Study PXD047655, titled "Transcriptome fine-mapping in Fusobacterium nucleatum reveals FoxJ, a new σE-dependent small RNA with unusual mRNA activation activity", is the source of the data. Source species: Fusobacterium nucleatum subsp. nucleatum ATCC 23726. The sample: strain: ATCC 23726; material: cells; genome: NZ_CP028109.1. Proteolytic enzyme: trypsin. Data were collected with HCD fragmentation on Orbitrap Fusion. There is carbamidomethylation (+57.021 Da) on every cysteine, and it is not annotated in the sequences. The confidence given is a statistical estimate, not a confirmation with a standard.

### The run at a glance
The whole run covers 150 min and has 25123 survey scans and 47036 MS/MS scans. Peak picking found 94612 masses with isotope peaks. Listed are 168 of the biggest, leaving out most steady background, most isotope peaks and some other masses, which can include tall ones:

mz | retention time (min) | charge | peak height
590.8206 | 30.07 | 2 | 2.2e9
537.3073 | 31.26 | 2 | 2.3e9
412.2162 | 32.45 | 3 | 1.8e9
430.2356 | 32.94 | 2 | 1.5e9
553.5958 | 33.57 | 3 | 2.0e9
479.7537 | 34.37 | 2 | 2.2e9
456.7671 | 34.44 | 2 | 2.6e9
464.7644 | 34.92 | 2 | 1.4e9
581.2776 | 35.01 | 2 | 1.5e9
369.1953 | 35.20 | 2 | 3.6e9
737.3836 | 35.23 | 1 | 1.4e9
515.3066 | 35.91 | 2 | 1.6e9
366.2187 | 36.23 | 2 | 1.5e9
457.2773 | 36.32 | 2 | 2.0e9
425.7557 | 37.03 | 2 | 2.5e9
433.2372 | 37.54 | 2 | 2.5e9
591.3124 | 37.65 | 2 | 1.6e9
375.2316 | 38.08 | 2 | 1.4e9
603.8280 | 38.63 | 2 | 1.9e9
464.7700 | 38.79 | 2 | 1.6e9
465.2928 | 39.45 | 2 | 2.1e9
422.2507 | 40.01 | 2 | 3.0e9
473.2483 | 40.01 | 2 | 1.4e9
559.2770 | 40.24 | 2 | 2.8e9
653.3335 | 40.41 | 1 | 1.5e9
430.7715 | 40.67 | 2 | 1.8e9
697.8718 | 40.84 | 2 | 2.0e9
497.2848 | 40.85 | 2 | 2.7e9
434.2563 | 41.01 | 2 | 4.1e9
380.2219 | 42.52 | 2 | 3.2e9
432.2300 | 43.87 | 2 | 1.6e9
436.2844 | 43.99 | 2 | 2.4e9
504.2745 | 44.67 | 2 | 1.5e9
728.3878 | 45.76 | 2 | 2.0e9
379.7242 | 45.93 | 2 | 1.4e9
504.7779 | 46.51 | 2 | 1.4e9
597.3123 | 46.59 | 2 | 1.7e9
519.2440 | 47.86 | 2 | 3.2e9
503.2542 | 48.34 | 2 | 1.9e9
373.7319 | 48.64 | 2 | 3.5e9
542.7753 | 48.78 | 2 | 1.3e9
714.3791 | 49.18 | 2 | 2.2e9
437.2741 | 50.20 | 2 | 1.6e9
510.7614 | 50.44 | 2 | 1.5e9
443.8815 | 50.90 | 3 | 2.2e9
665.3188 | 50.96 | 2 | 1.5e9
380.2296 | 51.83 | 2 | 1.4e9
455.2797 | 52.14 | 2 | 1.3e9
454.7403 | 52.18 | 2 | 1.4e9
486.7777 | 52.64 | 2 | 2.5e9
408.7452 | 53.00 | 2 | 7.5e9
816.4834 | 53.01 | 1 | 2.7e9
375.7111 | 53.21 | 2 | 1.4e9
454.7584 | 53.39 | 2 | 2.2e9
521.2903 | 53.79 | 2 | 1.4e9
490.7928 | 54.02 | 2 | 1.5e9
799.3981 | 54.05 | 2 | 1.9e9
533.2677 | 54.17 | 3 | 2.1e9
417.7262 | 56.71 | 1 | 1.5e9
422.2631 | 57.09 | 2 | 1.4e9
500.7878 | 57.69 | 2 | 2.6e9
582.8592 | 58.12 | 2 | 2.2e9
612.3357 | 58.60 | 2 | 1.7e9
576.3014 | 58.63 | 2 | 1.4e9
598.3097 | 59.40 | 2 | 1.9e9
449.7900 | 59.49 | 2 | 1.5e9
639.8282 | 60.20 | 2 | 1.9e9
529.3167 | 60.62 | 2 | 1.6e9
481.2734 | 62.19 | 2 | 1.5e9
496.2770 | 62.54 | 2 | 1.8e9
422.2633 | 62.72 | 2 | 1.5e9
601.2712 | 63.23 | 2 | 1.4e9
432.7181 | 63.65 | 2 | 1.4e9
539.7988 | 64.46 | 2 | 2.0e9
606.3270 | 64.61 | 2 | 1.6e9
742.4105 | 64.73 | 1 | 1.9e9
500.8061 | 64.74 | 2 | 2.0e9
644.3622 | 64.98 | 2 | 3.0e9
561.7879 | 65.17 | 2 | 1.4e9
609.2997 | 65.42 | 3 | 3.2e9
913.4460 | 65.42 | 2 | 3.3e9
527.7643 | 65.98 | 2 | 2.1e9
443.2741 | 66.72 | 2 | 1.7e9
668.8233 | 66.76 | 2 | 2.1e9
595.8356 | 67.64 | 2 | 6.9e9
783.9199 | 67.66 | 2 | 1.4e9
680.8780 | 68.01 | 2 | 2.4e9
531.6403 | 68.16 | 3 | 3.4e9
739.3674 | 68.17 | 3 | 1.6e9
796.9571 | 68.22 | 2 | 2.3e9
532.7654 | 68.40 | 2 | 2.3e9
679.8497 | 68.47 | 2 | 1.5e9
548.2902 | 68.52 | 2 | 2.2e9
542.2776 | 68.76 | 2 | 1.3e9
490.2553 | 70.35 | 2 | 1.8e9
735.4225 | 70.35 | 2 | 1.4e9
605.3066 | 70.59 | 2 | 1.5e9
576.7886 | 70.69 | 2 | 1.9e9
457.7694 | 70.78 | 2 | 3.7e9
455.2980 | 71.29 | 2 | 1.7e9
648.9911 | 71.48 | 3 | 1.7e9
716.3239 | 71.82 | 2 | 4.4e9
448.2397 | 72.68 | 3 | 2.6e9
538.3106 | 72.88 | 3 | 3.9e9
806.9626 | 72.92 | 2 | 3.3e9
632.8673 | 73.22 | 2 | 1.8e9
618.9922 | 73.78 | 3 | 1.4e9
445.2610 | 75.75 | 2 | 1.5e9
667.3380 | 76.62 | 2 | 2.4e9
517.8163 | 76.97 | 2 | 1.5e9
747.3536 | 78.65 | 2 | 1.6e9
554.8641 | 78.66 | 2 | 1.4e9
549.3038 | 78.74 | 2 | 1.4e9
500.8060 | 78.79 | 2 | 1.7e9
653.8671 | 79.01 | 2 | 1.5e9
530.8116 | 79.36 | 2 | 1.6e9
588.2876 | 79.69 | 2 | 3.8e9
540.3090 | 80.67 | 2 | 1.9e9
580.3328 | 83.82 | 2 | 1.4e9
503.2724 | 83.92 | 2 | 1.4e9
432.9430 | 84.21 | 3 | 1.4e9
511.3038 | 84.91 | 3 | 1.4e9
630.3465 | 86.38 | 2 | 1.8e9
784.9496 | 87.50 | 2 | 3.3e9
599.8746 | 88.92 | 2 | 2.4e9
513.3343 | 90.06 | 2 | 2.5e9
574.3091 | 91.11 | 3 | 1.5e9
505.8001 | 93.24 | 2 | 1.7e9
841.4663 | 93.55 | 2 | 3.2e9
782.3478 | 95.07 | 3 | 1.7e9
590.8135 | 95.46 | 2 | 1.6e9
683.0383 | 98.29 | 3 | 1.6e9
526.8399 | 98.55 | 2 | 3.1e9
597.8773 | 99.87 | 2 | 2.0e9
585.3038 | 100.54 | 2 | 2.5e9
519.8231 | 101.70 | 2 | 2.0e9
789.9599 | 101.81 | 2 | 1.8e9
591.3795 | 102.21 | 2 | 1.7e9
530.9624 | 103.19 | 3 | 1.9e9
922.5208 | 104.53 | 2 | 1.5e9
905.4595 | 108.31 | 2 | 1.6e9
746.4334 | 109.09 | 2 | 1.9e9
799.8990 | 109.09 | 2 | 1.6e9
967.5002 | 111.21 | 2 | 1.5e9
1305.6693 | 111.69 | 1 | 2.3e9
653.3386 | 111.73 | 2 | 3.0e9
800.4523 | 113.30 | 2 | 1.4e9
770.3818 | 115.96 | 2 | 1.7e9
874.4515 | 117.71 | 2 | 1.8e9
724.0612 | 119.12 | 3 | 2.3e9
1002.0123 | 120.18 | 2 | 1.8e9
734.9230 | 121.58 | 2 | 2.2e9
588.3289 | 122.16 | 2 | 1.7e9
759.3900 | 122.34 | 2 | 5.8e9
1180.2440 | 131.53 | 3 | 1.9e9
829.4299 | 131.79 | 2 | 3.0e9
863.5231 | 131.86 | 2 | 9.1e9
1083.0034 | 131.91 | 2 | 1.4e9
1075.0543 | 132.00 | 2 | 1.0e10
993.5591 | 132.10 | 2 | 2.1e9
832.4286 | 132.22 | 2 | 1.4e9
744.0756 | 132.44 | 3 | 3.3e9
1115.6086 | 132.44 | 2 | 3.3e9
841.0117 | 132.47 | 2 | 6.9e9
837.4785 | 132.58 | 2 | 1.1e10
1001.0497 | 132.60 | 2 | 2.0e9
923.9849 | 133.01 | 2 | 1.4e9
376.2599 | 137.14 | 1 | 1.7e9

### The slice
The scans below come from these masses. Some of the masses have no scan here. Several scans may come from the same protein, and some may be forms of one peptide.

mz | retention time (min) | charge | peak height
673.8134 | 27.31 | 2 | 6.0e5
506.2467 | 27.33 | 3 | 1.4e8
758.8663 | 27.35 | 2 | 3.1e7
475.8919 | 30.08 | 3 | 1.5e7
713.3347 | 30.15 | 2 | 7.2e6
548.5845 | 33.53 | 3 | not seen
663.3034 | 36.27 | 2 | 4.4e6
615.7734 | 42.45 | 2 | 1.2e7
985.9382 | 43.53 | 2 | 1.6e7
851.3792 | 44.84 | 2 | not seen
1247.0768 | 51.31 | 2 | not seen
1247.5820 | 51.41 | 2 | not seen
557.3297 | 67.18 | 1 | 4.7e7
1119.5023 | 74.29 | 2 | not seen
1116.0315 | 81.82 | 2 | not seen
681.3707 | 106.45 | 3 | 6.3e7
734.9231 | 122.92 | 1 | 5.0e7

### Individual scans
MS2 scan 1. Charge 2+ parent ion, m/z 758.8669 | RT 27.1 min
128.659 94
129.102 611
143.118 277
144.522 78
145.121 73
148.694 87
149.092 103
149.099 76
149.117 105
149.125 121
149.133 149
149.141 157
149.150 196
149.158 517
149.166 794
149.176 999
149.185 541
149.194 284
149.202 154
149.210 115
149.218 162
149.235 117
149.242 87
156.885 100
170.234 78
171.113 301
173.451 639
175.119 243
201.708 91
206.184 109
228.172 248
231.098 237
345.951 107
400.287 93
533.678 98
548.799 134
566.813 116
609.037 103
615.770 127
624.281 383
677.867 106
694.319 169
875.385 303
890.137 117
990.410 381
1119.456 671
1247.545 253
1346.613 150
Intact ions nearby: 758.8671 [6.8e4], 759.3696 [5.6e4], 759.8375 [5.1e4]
Assignments: [(175.119, "y1 +R"), (875.385, "y7"), (990.410, "y8 +D"), (1119.456, "y9 +E"), (1247.545, "y10 +K"), (624.281, "y10^2"), (1346.613, "y11 +V"), (171.113, "b2 +AV"), (615.770, "y10-NH3^2"), (143.118, "a2")]
Proposed sequence: AVVKEDNQEEAER - very high, 99%

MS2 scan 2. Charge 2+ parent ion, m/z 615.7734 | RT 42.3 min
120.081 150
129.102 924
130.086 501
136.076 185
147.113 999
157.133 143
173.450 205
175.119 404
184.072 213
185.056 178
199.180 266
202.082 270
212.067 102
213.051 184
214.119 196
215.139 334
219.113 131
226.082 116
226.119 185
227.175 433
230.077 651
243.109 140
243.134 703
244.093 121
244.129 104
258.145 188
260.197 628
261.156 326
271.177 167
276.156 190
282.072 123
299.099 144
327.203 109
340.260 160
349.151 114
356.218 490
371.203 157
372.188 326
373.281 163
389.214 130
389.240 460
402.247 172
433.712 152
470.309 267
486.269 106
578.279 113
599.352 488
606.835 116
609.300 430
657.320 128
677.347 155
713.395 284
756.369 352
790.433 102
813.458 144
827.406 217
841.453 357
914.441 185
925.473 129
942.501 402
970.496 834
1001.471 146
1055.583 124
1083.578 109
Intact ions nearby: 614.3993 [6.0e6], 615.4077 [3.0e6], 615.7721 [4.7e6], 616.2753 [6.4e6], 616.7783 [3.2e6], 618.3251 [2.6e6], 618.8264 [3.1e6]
Assignments: [(147.113, "y1 +K"), (261.156, "y2 +N"), (389.214, "y3 +Q"), (609.300, "y5 +GY"), (756.369, "y6 +F"), (827.406, "y7 +A"), (914.441, "y8 +S"), (1001.471, "y9 +S"), (230.077, "b2 +ND"), (129.102, "y1-H2O"), (130.086, "y1-NH3"), (244.129, "y2-NH3"), (371.203, "y3-H2O"), (372.188, "y3-NH3"), (212.067, "b2-H2O"), (213.051, "b2-NH3"), (299.099, "b3-H2O"), (202.082, "a2"), (349.151, "internal GYQ"), (120.081, "immonium F"), (136.076, "immonium Y")]
Proposed sequence: NDSSAFGYQNK - very high, 99%

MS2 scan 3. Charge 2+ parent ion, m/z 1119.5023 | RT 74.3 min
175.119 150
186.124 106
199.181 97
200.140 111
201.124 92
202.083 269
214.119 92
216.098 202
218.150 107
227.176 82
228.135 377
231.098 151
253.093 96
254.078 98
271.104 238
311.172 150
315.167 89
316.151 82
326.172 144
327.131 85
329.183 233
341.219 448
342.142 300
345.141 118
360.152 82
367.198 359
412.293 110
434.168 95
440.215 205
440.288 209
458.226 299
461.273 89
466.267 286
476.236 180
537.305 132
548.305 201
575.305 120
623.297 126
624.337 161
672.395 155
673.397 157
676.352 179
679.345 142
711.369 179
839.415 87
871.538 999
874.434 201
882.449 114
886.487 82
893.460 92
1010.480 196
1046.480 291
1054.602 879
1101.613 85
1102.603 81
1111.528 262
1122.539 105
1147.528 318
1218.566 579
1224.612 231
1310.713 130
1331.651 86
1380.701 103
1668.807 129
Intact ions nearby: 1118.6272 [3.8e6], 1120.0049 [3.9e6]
Assignments: [(367.198, "y3 +GYK"), (466.267, "y4 +V"), (537.305, "y5 +A"), (624.337, "y6 +S"), (711.369, "y7 +S"), (874.434, "y8 +Y"), (1046.480, "y10 +GD"), (1147.528, "y11 +T"), (1218.566, "y12 +A"), (1331.651, "y13 +I"), (202.083, "b2 +NS"), (360.152, "b4 +SA"), (271.104, "b3-H2O"), (342.142, "b4-H2O"), (315.167, "internal SAVG"), (345.141, "internal ATGD"), (434.168, "internal FGND")]
Proposed sequence: NSSAFGNDNIATGDYSSAVGYK - very high, 99%
Likely interfering peptide: INTEISGGSGVITGNYTVEEAK (2+, m/z 1120.06): y2 218.150, b2 228.135, b3 329.183, b4 458.226, y4 476.236, y5 575.305, y6 676.352, y7 839.415, y9 1010.480, y10 1111.528, y11 1224.612, y13 1380.701, y17 1668.807

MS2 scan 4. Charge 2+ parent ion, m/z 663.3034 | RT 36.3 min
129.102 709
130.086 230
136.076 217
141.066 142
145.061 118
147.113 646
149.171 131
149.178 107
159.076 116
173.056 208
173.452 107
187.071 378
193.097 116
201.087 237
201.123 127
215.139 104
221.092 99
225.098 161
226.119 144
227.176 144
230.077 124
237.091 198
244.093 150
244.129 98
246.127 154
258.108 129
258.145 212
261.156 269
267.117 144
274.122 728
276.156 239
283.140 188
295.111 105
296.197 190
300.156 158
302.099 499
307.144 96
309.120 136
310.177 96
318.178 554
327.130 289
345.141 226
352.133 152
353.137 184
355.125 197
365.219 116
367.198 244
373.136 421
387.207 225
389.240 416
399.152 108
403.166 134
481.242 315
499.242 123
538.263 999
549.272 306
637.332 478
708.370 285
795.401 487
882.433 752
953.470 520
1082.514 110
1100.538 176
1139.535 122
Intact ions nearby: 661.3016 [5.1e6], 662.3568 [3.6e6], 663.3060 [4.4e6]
Assignments: [(147.113, "y1 +K"), (261.156, "y2 +N"), (318.178, "y3 +G"), (481.242, "y4 +Y"), (538.263, "y5 +G"), (637.332, "y6 +V"), (708.370, "y7 +A"), (795.401, "y8 +S"), (882.433, "y9 +S"), (953.470, "y10 +A"), (1082.514, "y11 +E"), (1139.535, "y12 +G"), (187.071, "b2 +AN[Deamidated]"), (244.093, "b3 +G"), (373.136, "b4 +E"), (129.102, "y1-H2O"), (130.086, "y1-NH3"), (244.129, "y2-NH3"), (355.125, "b4-H2O"), (159.076, "a2"), (345.141, "a4"), (145.061, "internal N[Deamidated]G-CO"), (173.056, "internal N[Deamidated]G"), (193.097, "internal GY-CO"), (201.087, "internal EA"), (221.092, "internal GY"), (258.108, "internal GEA"), (258.145, "internal SAV"), (302.099, "internal N[Deamidated]GE"), (136.076, "immonium Y")]
Proposed sequence: AN[Deamidated]GEASSAVGYGNK - very high, 98%

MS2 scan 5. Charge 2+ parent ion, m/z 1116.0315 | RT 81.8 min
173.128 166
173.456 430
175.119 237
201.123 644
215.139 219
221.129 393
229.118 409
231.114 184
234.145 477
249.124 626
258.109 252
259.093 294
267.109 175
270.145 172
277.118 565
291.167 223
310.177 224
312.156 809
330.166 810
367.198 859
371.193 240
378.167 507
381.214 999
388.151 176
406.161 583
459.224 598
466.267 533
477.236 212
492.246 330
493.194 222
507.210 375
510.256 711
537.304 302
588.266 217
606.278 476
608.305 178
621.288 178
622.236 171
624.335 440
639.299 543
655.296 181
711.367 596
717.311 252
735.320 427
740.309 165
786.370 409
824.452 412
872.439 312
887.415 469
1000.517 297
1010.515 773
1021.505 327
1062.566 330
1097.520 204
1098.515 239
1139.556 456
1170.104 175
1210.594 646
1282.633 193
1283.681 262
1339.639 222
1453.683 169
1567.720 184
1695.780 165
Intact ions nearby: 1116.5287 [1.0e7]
Assignments: [(310.177, "y2 +YK"), (367.198, "y3 +G"), (466.267, "y4 +V"), (537.304, "y5 +A"), (624.335, "y6 +S"), (711.367, "y7 +S"), (824.452, "y8 +L"), (1010.515, "y10 +GE"), (1139.556, "y11 +E"), (1210.594, "y12 +A"), (1339.639, "y13 +E"), (1453.683, "y14 +N"), (1567.720, "y15 +N"), (1695.780, "y17 +GA"), (201.123, "b2 +LS"), (270.145, "b3-H2O"), (371.193, "b4-H2O"), (173.128, "a2"), (258.109, "internal AEG"), (312.156, "internal ELS-H2O"), (330.166, "internal ELS")]
Proposed sequence: LSSTFGANNEAEGELSSAVGYK - very high, 99%

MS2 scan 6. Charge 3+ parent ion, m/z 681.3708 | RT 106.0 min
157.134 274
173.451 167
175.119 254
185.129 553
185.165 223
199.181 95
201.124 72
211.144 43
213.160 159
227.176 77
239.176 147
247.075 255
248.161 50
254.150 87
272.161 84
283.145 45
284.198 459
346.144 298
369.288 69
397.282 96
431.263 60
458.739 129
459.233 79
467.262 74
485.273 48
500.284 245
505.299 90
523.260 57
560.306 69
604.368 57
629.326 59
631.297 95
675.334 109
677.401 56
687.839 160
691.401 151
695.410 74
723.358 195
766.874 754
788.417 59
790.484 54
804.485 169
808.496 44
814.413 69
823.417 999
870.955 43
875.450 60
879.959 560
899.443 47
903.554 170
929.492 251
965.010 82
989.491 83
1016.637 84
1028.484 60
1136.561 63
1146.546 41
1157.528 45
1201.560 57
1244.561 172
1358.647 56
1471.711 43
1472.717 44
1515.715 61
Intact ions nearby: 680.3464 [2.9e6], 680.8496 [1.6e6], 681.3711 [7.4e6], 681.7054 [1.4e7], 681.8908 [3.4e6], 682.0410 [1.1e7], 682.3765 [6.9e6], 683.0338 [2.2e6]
Assignments: [(175.119, "y1 +R"), (500.284, "y4 +PVE"), (629.326, "y5 +E"), (458.739, "y7^2 +MR"), (523.260, "y8^2 +E"), (631.297, "y10^2 +SE"), (687.839, "y11^2 +I"), (723.358, "y12^2 +A"), (766.874, "y13^2 +S"), (823.417, "y14^2 +I"), (879.959, "y15^2 +I"), (929.492, "y16^2 +V"), (965.010, "y17^2 +A"), (185.129, "b2 +LA"), (284.198, "b3 +V"), (397.282, "b4 +I"), (899.443, "y7-NH3"), (1028.484, "y8-NH3"), (1157.528, "y9-NH3"), (1244.561, "y10-NH3"), (1515.715, "y13-NH3"), (814.413, "y14-H2O^2"), (870.955, "y15-H2O^2"), (157.134, "a2"), (369.288, "a4"), (185.165, "internal VI-CO"), (199.181, "internal II-CO"), (201.124, "internal IS"), (213.160, "internal VI"), (227.176, "internal II"), (254.150, "internal ISA-H2O"), (272.161, "internal ISA")]
Proposed sequence: LAVIISAISEEMREPVER - very high, 99%
Likely interfering peptide: ENKLPIIVFNSLDEGNLK (3+, m/z 681.71): y4 431.263, b4 485.273, y5 560.306, y6 675.334, b6 695.410, y7 788.417, b7 808.496, y8 875.450, y9 989.491, y10 1136.561

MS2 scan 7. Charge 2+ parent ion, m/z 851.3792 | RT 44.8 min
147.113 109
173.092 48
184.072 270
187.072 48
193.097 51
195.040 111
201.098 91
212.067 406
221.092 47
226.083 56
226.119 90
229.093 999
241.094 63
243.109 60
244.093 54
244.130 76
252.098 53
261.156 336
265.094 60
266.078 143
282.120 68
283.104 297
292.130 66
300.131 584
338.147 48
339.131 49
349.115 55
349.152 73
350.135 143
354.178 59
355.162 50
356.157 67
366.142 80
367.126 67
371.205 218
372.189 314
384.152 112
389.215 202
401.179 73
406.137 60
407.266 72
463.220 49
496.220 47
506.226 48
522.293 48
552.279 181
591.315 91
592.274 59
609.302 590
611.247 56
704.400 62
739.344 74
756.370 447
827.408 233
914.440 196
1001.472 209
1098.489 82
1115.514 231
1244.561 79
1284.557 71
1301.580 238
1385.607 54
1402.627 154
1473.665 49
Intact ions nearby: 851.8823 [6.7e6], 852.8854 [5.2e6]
Assignments: [(147.113, "y1 +K"), (261.156, "y2 +N"), (389.215, "y3 +Q"), (552.279, "y4 +Y"), (609.302, "y5 +G"), (756.370, "y6 +F"), (827.408, "y7 +A"), (914.440, "y8 +S"), (1001.472, "y9 +S"), (1115.514, "y10 +N"), (1244.561, "y11 +E"), (1301.580, "y12 +G"), (1402.627, "y13 +T"), (1473.665, "y14 +A"), (229.093, "b2 +NN"), (300.131, "b3 +A"), (401.179, "b4 +T"), (244.130, "y2-NH3"), (371.205, "y3-H2O"), (372.189, "y3-NH3"), (592.274, "y5-NH3"), (739.344, "y6-NH3"), (1098.489, "y10-NH3"), (1284.557, "y12-NH3"), (1385.607, "y13-NH3"), (212.067, "b2-NH3"), (282.120, "b3-H2O"), (283.104, "b3-NH3"), (384.152, "b4-NH3"), (201.098, "a2"), (173.092, "internal AT"), (187.072, "internal GE"), (193.097, "internal GY-CO"), (221.092, "internal GY"), (226.083, "internal EN-H2O"), (243.109, "internal QN"), (244.093, "internal EN"), (292.130, "internal YQ"), (349.152, "internal GYQ"), (496.220, "internal FGYQ")]
Proposed sequence: NNATGENSSAFGYQNK - very high, 99%

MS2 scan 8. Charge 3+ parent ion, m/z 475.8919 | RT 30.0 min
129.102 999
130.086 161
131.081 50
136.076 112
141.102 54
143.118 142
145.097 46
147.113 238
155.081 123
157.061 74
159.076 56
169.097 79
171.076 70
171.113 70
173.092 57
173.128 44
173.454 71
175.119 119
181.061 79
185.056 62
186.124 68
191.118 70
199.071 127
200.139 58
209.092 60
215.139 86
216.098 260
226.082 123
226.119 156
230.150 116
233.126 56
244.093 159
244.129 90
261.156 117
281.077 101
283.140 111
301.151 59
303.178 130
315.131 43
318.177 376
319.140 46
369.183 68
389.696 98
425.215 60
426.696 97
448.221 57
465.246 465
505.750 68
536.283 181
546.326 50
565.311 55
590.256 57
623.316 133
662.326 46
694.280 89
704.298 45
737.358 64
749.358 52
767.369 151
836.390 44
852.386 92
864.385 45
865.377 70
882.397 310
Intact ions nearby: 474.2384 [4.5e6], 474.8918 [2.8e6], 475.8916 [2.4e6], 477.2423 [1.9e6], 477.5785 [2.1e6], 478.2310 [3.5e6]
Assignments: [(147.113, "y1 +K"), (261.156, "y2 +N"), (131.081, "y2^2"), (318.177, "y3 +G"), (465.246, "y4 +F"), (233.126, "y4^2"), (536.283, "y5 +A"), (623.316, "y6 +S"), (767.369, "y8 +GS"), (882.397, "y9 +N[Deamidated]"), (505.750, "y10^2 +K"), (244.093, "b2 +NE"), (315.131, "b3 +A"), (129.102, "y1-H2O"), (130.086, "y1-NH3"), (244.129, "y2-NH3"), (301.151, "y3-NH3"), (448.221, "y4-NH3"), (749.358, "y8-H2O"), (864.385, "y9-H2O"), (865.377, "y9-NH3"), (226.082, "b2-H2O"), (216.098, "a2"), (145.097, "internal AT-CO"), (155.081, "internal AT-H2O"), (159.076, "internal SA"), (173.092, "internal AT"), (230.150, "internal TK"), (319.140, "internal FGN")]
Proposed sequence: NEATKN[Deamidated]GSSAFGNK - very high, 98%

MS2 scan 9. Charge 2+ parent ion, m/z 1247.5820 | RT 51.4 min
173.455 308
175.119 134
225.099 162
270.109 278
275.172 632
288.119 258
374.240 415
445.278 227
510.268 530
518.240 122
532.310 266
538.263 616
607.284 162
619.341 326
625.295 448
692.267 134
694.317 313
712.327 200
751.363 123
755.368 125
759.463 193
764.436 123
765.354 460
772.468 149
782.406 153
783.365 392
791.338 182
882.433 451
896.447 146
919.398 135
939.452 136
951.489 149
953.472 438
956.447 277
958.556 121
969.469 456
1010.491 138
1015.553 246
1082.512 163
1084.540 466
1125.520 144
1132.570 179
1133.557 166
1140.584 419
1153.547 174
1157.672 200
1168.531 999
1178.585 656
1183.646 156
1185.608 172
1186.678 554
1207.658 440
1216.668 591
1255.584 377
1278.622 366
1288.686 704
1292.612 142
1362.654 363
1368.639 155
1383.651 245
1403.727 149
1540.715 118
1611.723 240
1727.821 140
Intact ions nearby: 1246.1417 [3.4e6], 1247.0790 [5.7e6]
Assignments: [(275.172, "y3 +GAK"), (374.240, "y4 +V"), (445.278, "y5 +A"), (532.310, "y6 +S"), (619.341, "y7 +S"), (782.406, "y8 +Y"), (896.447, "y9 +N"), (953.472, "y10 +G"), (1082.512, "y11 +E"), (1153.547, "y12 +A"), (1368.639, "y14 +NT"), (1611.723, "y17 +GAD"), (288.119, "b3 +ASE"), (538.263, "b5 +LH"), (625.295, "b6 +S"), (712.327, "b7 +S"), (783.365, "b8 +A"), (882.433, "b9 +V"), (939.452, "b10 +G"), (1010.491, "b11 +A"), (1125.520, "b12 +D"), (270.109, "b3-H2O"), (607.284, "b6-H2O"), (694.317, "b7-H2O"), (765.354, "b8-H2O"), (510.268, "a5"), (755.368, "a8"), (225.099, "internal HS")]
Proposed sequence: ASELHSSAVGADNTAEGNYSSAVGAK via the M+1 peak - very high, 99%

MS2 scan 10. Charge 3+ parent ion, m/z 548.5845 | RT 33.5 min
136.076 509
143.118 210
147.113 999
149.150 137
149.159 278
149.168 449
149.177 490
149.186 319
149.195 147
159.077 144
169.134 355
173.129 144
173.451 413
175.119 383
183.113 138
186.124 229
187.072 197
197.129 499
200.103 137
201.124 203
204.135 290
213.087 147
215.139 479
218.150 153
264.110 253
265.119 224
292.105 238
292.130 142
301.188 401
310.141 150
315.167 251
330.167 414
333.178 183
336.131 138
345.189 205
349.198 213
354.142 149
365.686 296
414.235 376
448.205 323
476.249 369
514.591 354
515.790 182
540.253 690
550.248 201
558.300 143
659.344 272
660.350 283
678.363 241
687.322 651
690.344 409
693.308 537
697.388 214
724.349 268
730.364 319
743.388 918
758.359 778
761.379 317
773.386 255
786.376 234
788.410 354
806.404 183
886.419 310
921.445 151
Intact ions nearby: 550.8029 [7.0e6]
Assignments: nothing assigned
Proposed sequence: unknown

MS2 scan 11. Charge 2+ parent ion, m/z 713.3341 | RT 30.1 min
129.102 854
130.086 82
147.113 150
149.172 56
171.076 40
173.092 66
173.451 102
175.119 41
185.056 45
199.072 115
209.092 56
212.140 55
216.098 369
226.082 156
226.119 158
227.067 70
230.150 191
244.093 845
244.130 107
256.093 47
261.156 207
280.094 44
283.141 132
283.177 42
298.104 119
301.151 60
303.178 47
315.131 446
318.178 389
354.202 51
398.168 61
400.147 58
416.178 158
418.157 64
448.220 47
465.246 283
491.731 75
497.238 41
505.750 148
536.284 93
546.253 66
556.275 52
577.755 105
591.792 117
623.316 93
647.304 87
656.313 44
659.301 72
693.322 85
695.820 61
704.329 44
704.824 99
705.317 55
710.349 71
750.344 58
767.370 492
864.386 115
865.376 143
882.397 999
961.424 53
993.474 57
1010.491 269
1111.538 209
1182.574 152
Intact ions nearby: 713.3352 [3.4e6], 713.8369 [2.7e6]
The same neutral mass as scan 8, at another charge and at about the same time. Shared peaks include scan 8's y2, y3, y4, y5, y6, y8, y9 and y10^2.
Assignments: [(147.113, "y1 +K"), (261.156, "y2 +N"), (318.178, "y3 +G"), (465.246, "y4 +F"), (536.284, "y5 +A"), (623.316, "y6 +S"), (710.349, "y7 +S"), (767.370, "y8 +G"), (882.397, "y9 +N[Deamidated]"), (1010.491, "y10 +K"), (505.750, "y10^2"), (1111.538, "y11 +T"), (556.275, "y11^2"), (1182.574, "y12 +A"), (591.792, "y12^2"), (656.313, "y13^2 +E"), (244.093, "b2 +NE"), (315.131, "b3 +A"), (416.178, "b4 +T"), (659.301, "b6 +KN[Deamidated]"), (961.424, "b10"), (129.102, "y1-H2O"), (130.086, "y1-NH3"), (244.130, "y2-NH3"), (301.151, "y3-NH3"), (448.220, "y4-NH3"), (693.322, "y7-NH3"), (750.344, "y8-NH3"), (864.386, "y9-H2O"), (865.376, "y9-NH3"), (993.474, "y10-NH3"), (497.238, "y10-NH3^2"), (647.304, "y13-H2O^2"), (226.082, "b2-H2O"), (227.067, "b2-NH3"), (298.104, "b3-NH3"), (398.168, "b4-H2O"), (216.098, "a2"), (704.329, "prec-H2O^2"), (704.824, "prec-NH3^2"), (173.092, "internal AT"), (212.140, "internal TK-H2O"), (230.150, "internal TK")]
Proposed sequence: NEATKN[Deamidated]GSSAFGNK - very high, 99%

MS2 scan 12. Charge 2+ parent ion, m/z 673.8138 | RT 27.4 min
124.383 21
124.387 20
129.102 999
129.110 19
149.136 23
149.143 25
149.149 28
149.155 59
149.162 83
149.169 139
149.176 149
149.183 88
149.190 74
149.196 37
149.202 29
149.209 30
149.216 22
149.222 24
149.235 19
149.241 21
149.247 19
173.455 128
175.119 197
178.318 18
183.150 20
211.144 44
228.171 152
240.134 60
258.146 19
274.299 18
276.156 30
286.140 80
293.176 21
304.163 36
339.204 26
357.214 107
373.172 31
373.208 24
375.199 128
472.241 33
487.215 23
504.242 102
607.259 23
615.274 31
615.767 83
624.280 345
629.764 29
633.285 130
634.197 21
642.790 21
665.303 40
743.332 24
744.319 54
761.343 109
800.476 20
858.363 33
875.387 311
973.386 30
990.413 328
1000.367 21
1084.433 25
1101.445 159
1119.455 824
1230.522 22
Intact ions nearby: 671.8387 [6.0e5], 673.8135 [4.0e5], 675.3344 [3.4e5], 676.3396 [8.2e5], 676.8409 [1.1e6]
Relative to scan 1, the neutral mass is about 170.11 Da lighter. The two peak together, so the shorter may have broken off the longer in the ion source. Shared peaks include that scan's y1, y7, y8, y9 and y10^2.
Assignments: [(175.119, "y1 +R"), (304.163, "y2 +E"), (375.199, "y3 +A"), (504.242, "y4 +E"), (633.285, "y5 +E"), (761.343, "y6 +Q"), (875.387, "y7 +N"), (990.413, "y8 +D"), (1119.455, "y9 +E"), (624.280, "y10^2 +K"), (228.171, "b2 +VK"), (357.214, "b3 +E"), (472.241, "b4 +D"), (487.215, "y4-NH3"), (615.274, "y5-H2O"), (743.332, "y6-H2O"), (744.319, "y6-NH3"), (858.363, "y7-NH3"), (973.386, "y8-NH3"), (1101.445, "y9-H2O"), (1230.522, "y10-NH3"), (615.767, "y10-NH3^2"), (211.144, "b2-NH3"), (339.204, "b3-H2O"), (665.303, "prec-NH3^2"), (240.134, "internal KE-H2O"), (258.146, "internal KE"), (373.172, "internal KED")]
Proposed sequence: VKEDNQEEAER - very high, 99%

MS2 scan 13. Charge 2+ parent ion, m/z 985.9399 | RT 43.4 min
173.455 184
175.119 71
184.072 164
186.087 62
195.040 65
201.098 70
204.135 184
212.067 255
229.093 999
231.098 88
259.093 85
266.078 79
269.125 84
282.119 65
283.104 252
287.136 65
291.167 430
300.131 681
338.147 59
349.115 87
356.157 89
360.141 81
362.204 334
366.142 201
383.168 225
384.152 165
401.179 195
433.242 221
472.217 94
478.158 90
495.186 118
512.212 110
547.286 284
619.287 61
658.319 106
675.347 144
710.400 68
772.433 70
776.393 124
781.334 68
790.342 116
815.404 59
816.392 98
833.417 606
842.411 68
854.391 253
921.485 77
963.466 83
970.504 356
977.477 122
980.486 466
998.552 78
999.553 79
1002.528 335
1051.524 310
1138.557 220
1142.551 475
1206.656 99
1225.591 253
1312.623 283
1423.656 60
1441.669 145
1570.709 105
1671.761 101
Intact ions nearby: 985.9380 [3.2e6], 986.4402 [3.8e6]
Assignments: [(204.135, "y2 +GK"), (291.167, "y3 +S"), (362.204, "y4 +A"), (433.242, "y5 +A"), (547.286, "y6 +N"), (675.347, "y7 +Q"), (776.393, "y8 +T"), (833.417, "y9 +G"), (980.486, "y10 +F"), (1051.524, "y11 +A"), (1138.557, "y12 +S"), (1225.591, "y13 +S"), (1312.623, "y14 +S"), (1441.669, "y15 +E"), (1570.709, "y16 +E"), (1671.761, "y17 +T"), (229.093, "b2 +NN"), (300.131, "b3 +A"), (401.179, "b4 +T"), (658.319, "y7-NH3"), (815.404, "y9-H2O"), (816.392, "y9-NH3"), (963.466, "y10-NH3"), (1423.656, "y15-H2O"), (212.067, "b2-NH3"), (282.119, "b3-H2O"), (283.104, "b3-NH3"), (383.168, "b4-H2O"), (384.152, "b4-NH3"), (512.212, "b5-H2O"), (201.098, "a2"), (186.087, "internal NA"), (231.098, "internal TE"), (259.093, "internal EE"), (269.125, "internal NAT-H2O"), (287.136, "internal NAT"), (360.141, "internal TEE")]
Proposed sequence: NNATEESSSAFGTQNAASGK - very high, 99%

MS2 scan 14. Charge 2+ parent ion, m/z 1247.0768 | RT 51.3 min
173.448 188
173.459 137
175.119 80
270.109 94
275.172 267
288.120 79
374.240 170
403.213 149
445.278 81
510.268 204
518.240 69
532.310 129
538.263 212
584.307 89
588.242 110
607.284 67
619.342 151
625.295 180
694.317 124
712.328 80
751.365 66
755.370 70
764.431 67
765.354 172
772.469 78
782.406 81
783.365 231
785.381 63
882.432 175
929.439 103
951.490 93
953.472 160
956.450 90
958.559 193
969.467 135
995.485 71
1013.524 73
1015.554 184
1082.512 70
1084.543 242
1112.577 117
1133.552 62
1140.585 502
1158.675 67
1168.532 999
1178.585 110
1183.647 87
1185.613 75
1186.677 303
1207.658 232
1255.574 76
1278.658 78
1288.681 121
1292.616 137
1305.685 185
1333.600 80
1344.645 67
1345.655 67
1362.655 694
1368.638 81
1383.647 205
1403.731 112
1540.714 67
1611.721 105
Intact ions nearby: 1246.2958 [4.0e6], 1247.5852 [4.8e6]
Assignments: [(275.172, "y3 +GAK"), (374.240, "y4 +V"), (445.278, "y5 +A"), (532.310, "y6 +S"), (619.342, "y7 +S"), (782.406, "y8 +Y"), (953.472, "y10 +GN"), (1082.512, "y11 +E"), (1368.638, "y14 +NTA"), (1611.721, "y17 +GAD"), (288.120, "b3 +ASE"), (538.263, "b5 +LH"), (625.295, "b6 +S"), (712.328, "b7 +S"), (783.365, "b8 +A"), (882.432, "b9 +V"), (270.109, "b3-H2O"), (607.284, "b6-H2O"), (694.317, "b7-H2O"), (765.354, "b8-H2O"), (510.268, "a5"), (755.370, "a8")]
Proposed sequence: ASELHSSAVGADNTAEGNYSSAVGAK - very high, 99%

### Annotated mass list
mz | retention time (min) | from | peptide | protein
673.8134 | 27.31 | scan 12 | VKEDNQEEAER | Sodium pump decarboxylase, gamma subunit (D5RC28)
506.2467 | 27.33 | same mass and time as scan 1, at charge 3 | AVVKEDNQEEAER | Sodium pump decarboxylase, gamma subunit (D5RC28)
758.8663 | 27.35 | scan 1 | AVVKEDNQEEAER | Sodium pump decarboxylase, gamma subunit (D5RC28)
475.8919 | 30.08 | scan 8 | NEATKN[Deamidated]GSSAFGNK | Hep/Hag repeat protein (D5RFW5)
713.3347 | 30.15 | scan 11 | NEATKN[Deamidated]GSSAFGNK | Hep/Hag repeat protein (D5RFW5)
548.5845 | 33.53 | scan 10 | not assigned | -
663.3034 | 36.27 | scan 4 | AN[Deamidated]GEASSAVGYGNK | Hep/Hag repeat protein (D5RFW5)
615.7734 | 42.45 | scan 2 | NDSSAFGYQNK | Hep/Hag repeat protein (D5RFW5)
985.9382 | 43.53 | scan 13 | NNATEESSSAFGTQNAASGK | Hep/Hag repeat protein (D5RFW5)
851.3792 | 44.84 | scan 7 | NNATGENSSAFGYQNK | Hep/Hag repeat protein (D5RFW5)
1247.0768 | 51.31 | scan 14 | ASELHSSAVGADNTAEGNYSSAVGAK | Hep/Hag repeat protein (D5RFW5)
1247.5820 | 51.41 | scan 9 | ASELHSSAVGADNTAEGNYSSAVGAK via the M+1 peak | Hep/Hag repeat protein (D5RFW5)
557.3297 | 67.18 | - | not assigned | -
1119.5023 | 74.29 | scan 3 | NSSAFGNDNIATGDYSSAVGYK | Hep/Hag repeat protein (D5RFW5)
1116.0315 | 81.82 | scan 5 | LSSTFGANNEAEGELSSAVGYK | Hep/Hag repeat protein (D5RFW5)
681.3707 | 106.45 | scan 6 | LAVIISAISEEMREPVER | Sodium pump decarboxylase, gamma subunit (D5RC28)
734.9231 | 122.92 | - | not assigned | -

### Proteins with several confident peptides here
- Scans 1, 6 and 12: 3 peptides of Sodium pump decarboxylase, gamma subunit (HMPREF0397_0763, D5RC28). These scans cover residues 67-97 of its 106 residues.
- Scans 2, 3, 4, 5, 7, 8, 9, 11, 13 and 14: 8 peptides of Hep/Hag repeat protein (HMPREF0397_2100, D5RFW5). These scans cover residues 88-127, 144-157, 217-227, 260-297, 302-323 and 352-371 of its 610 residues.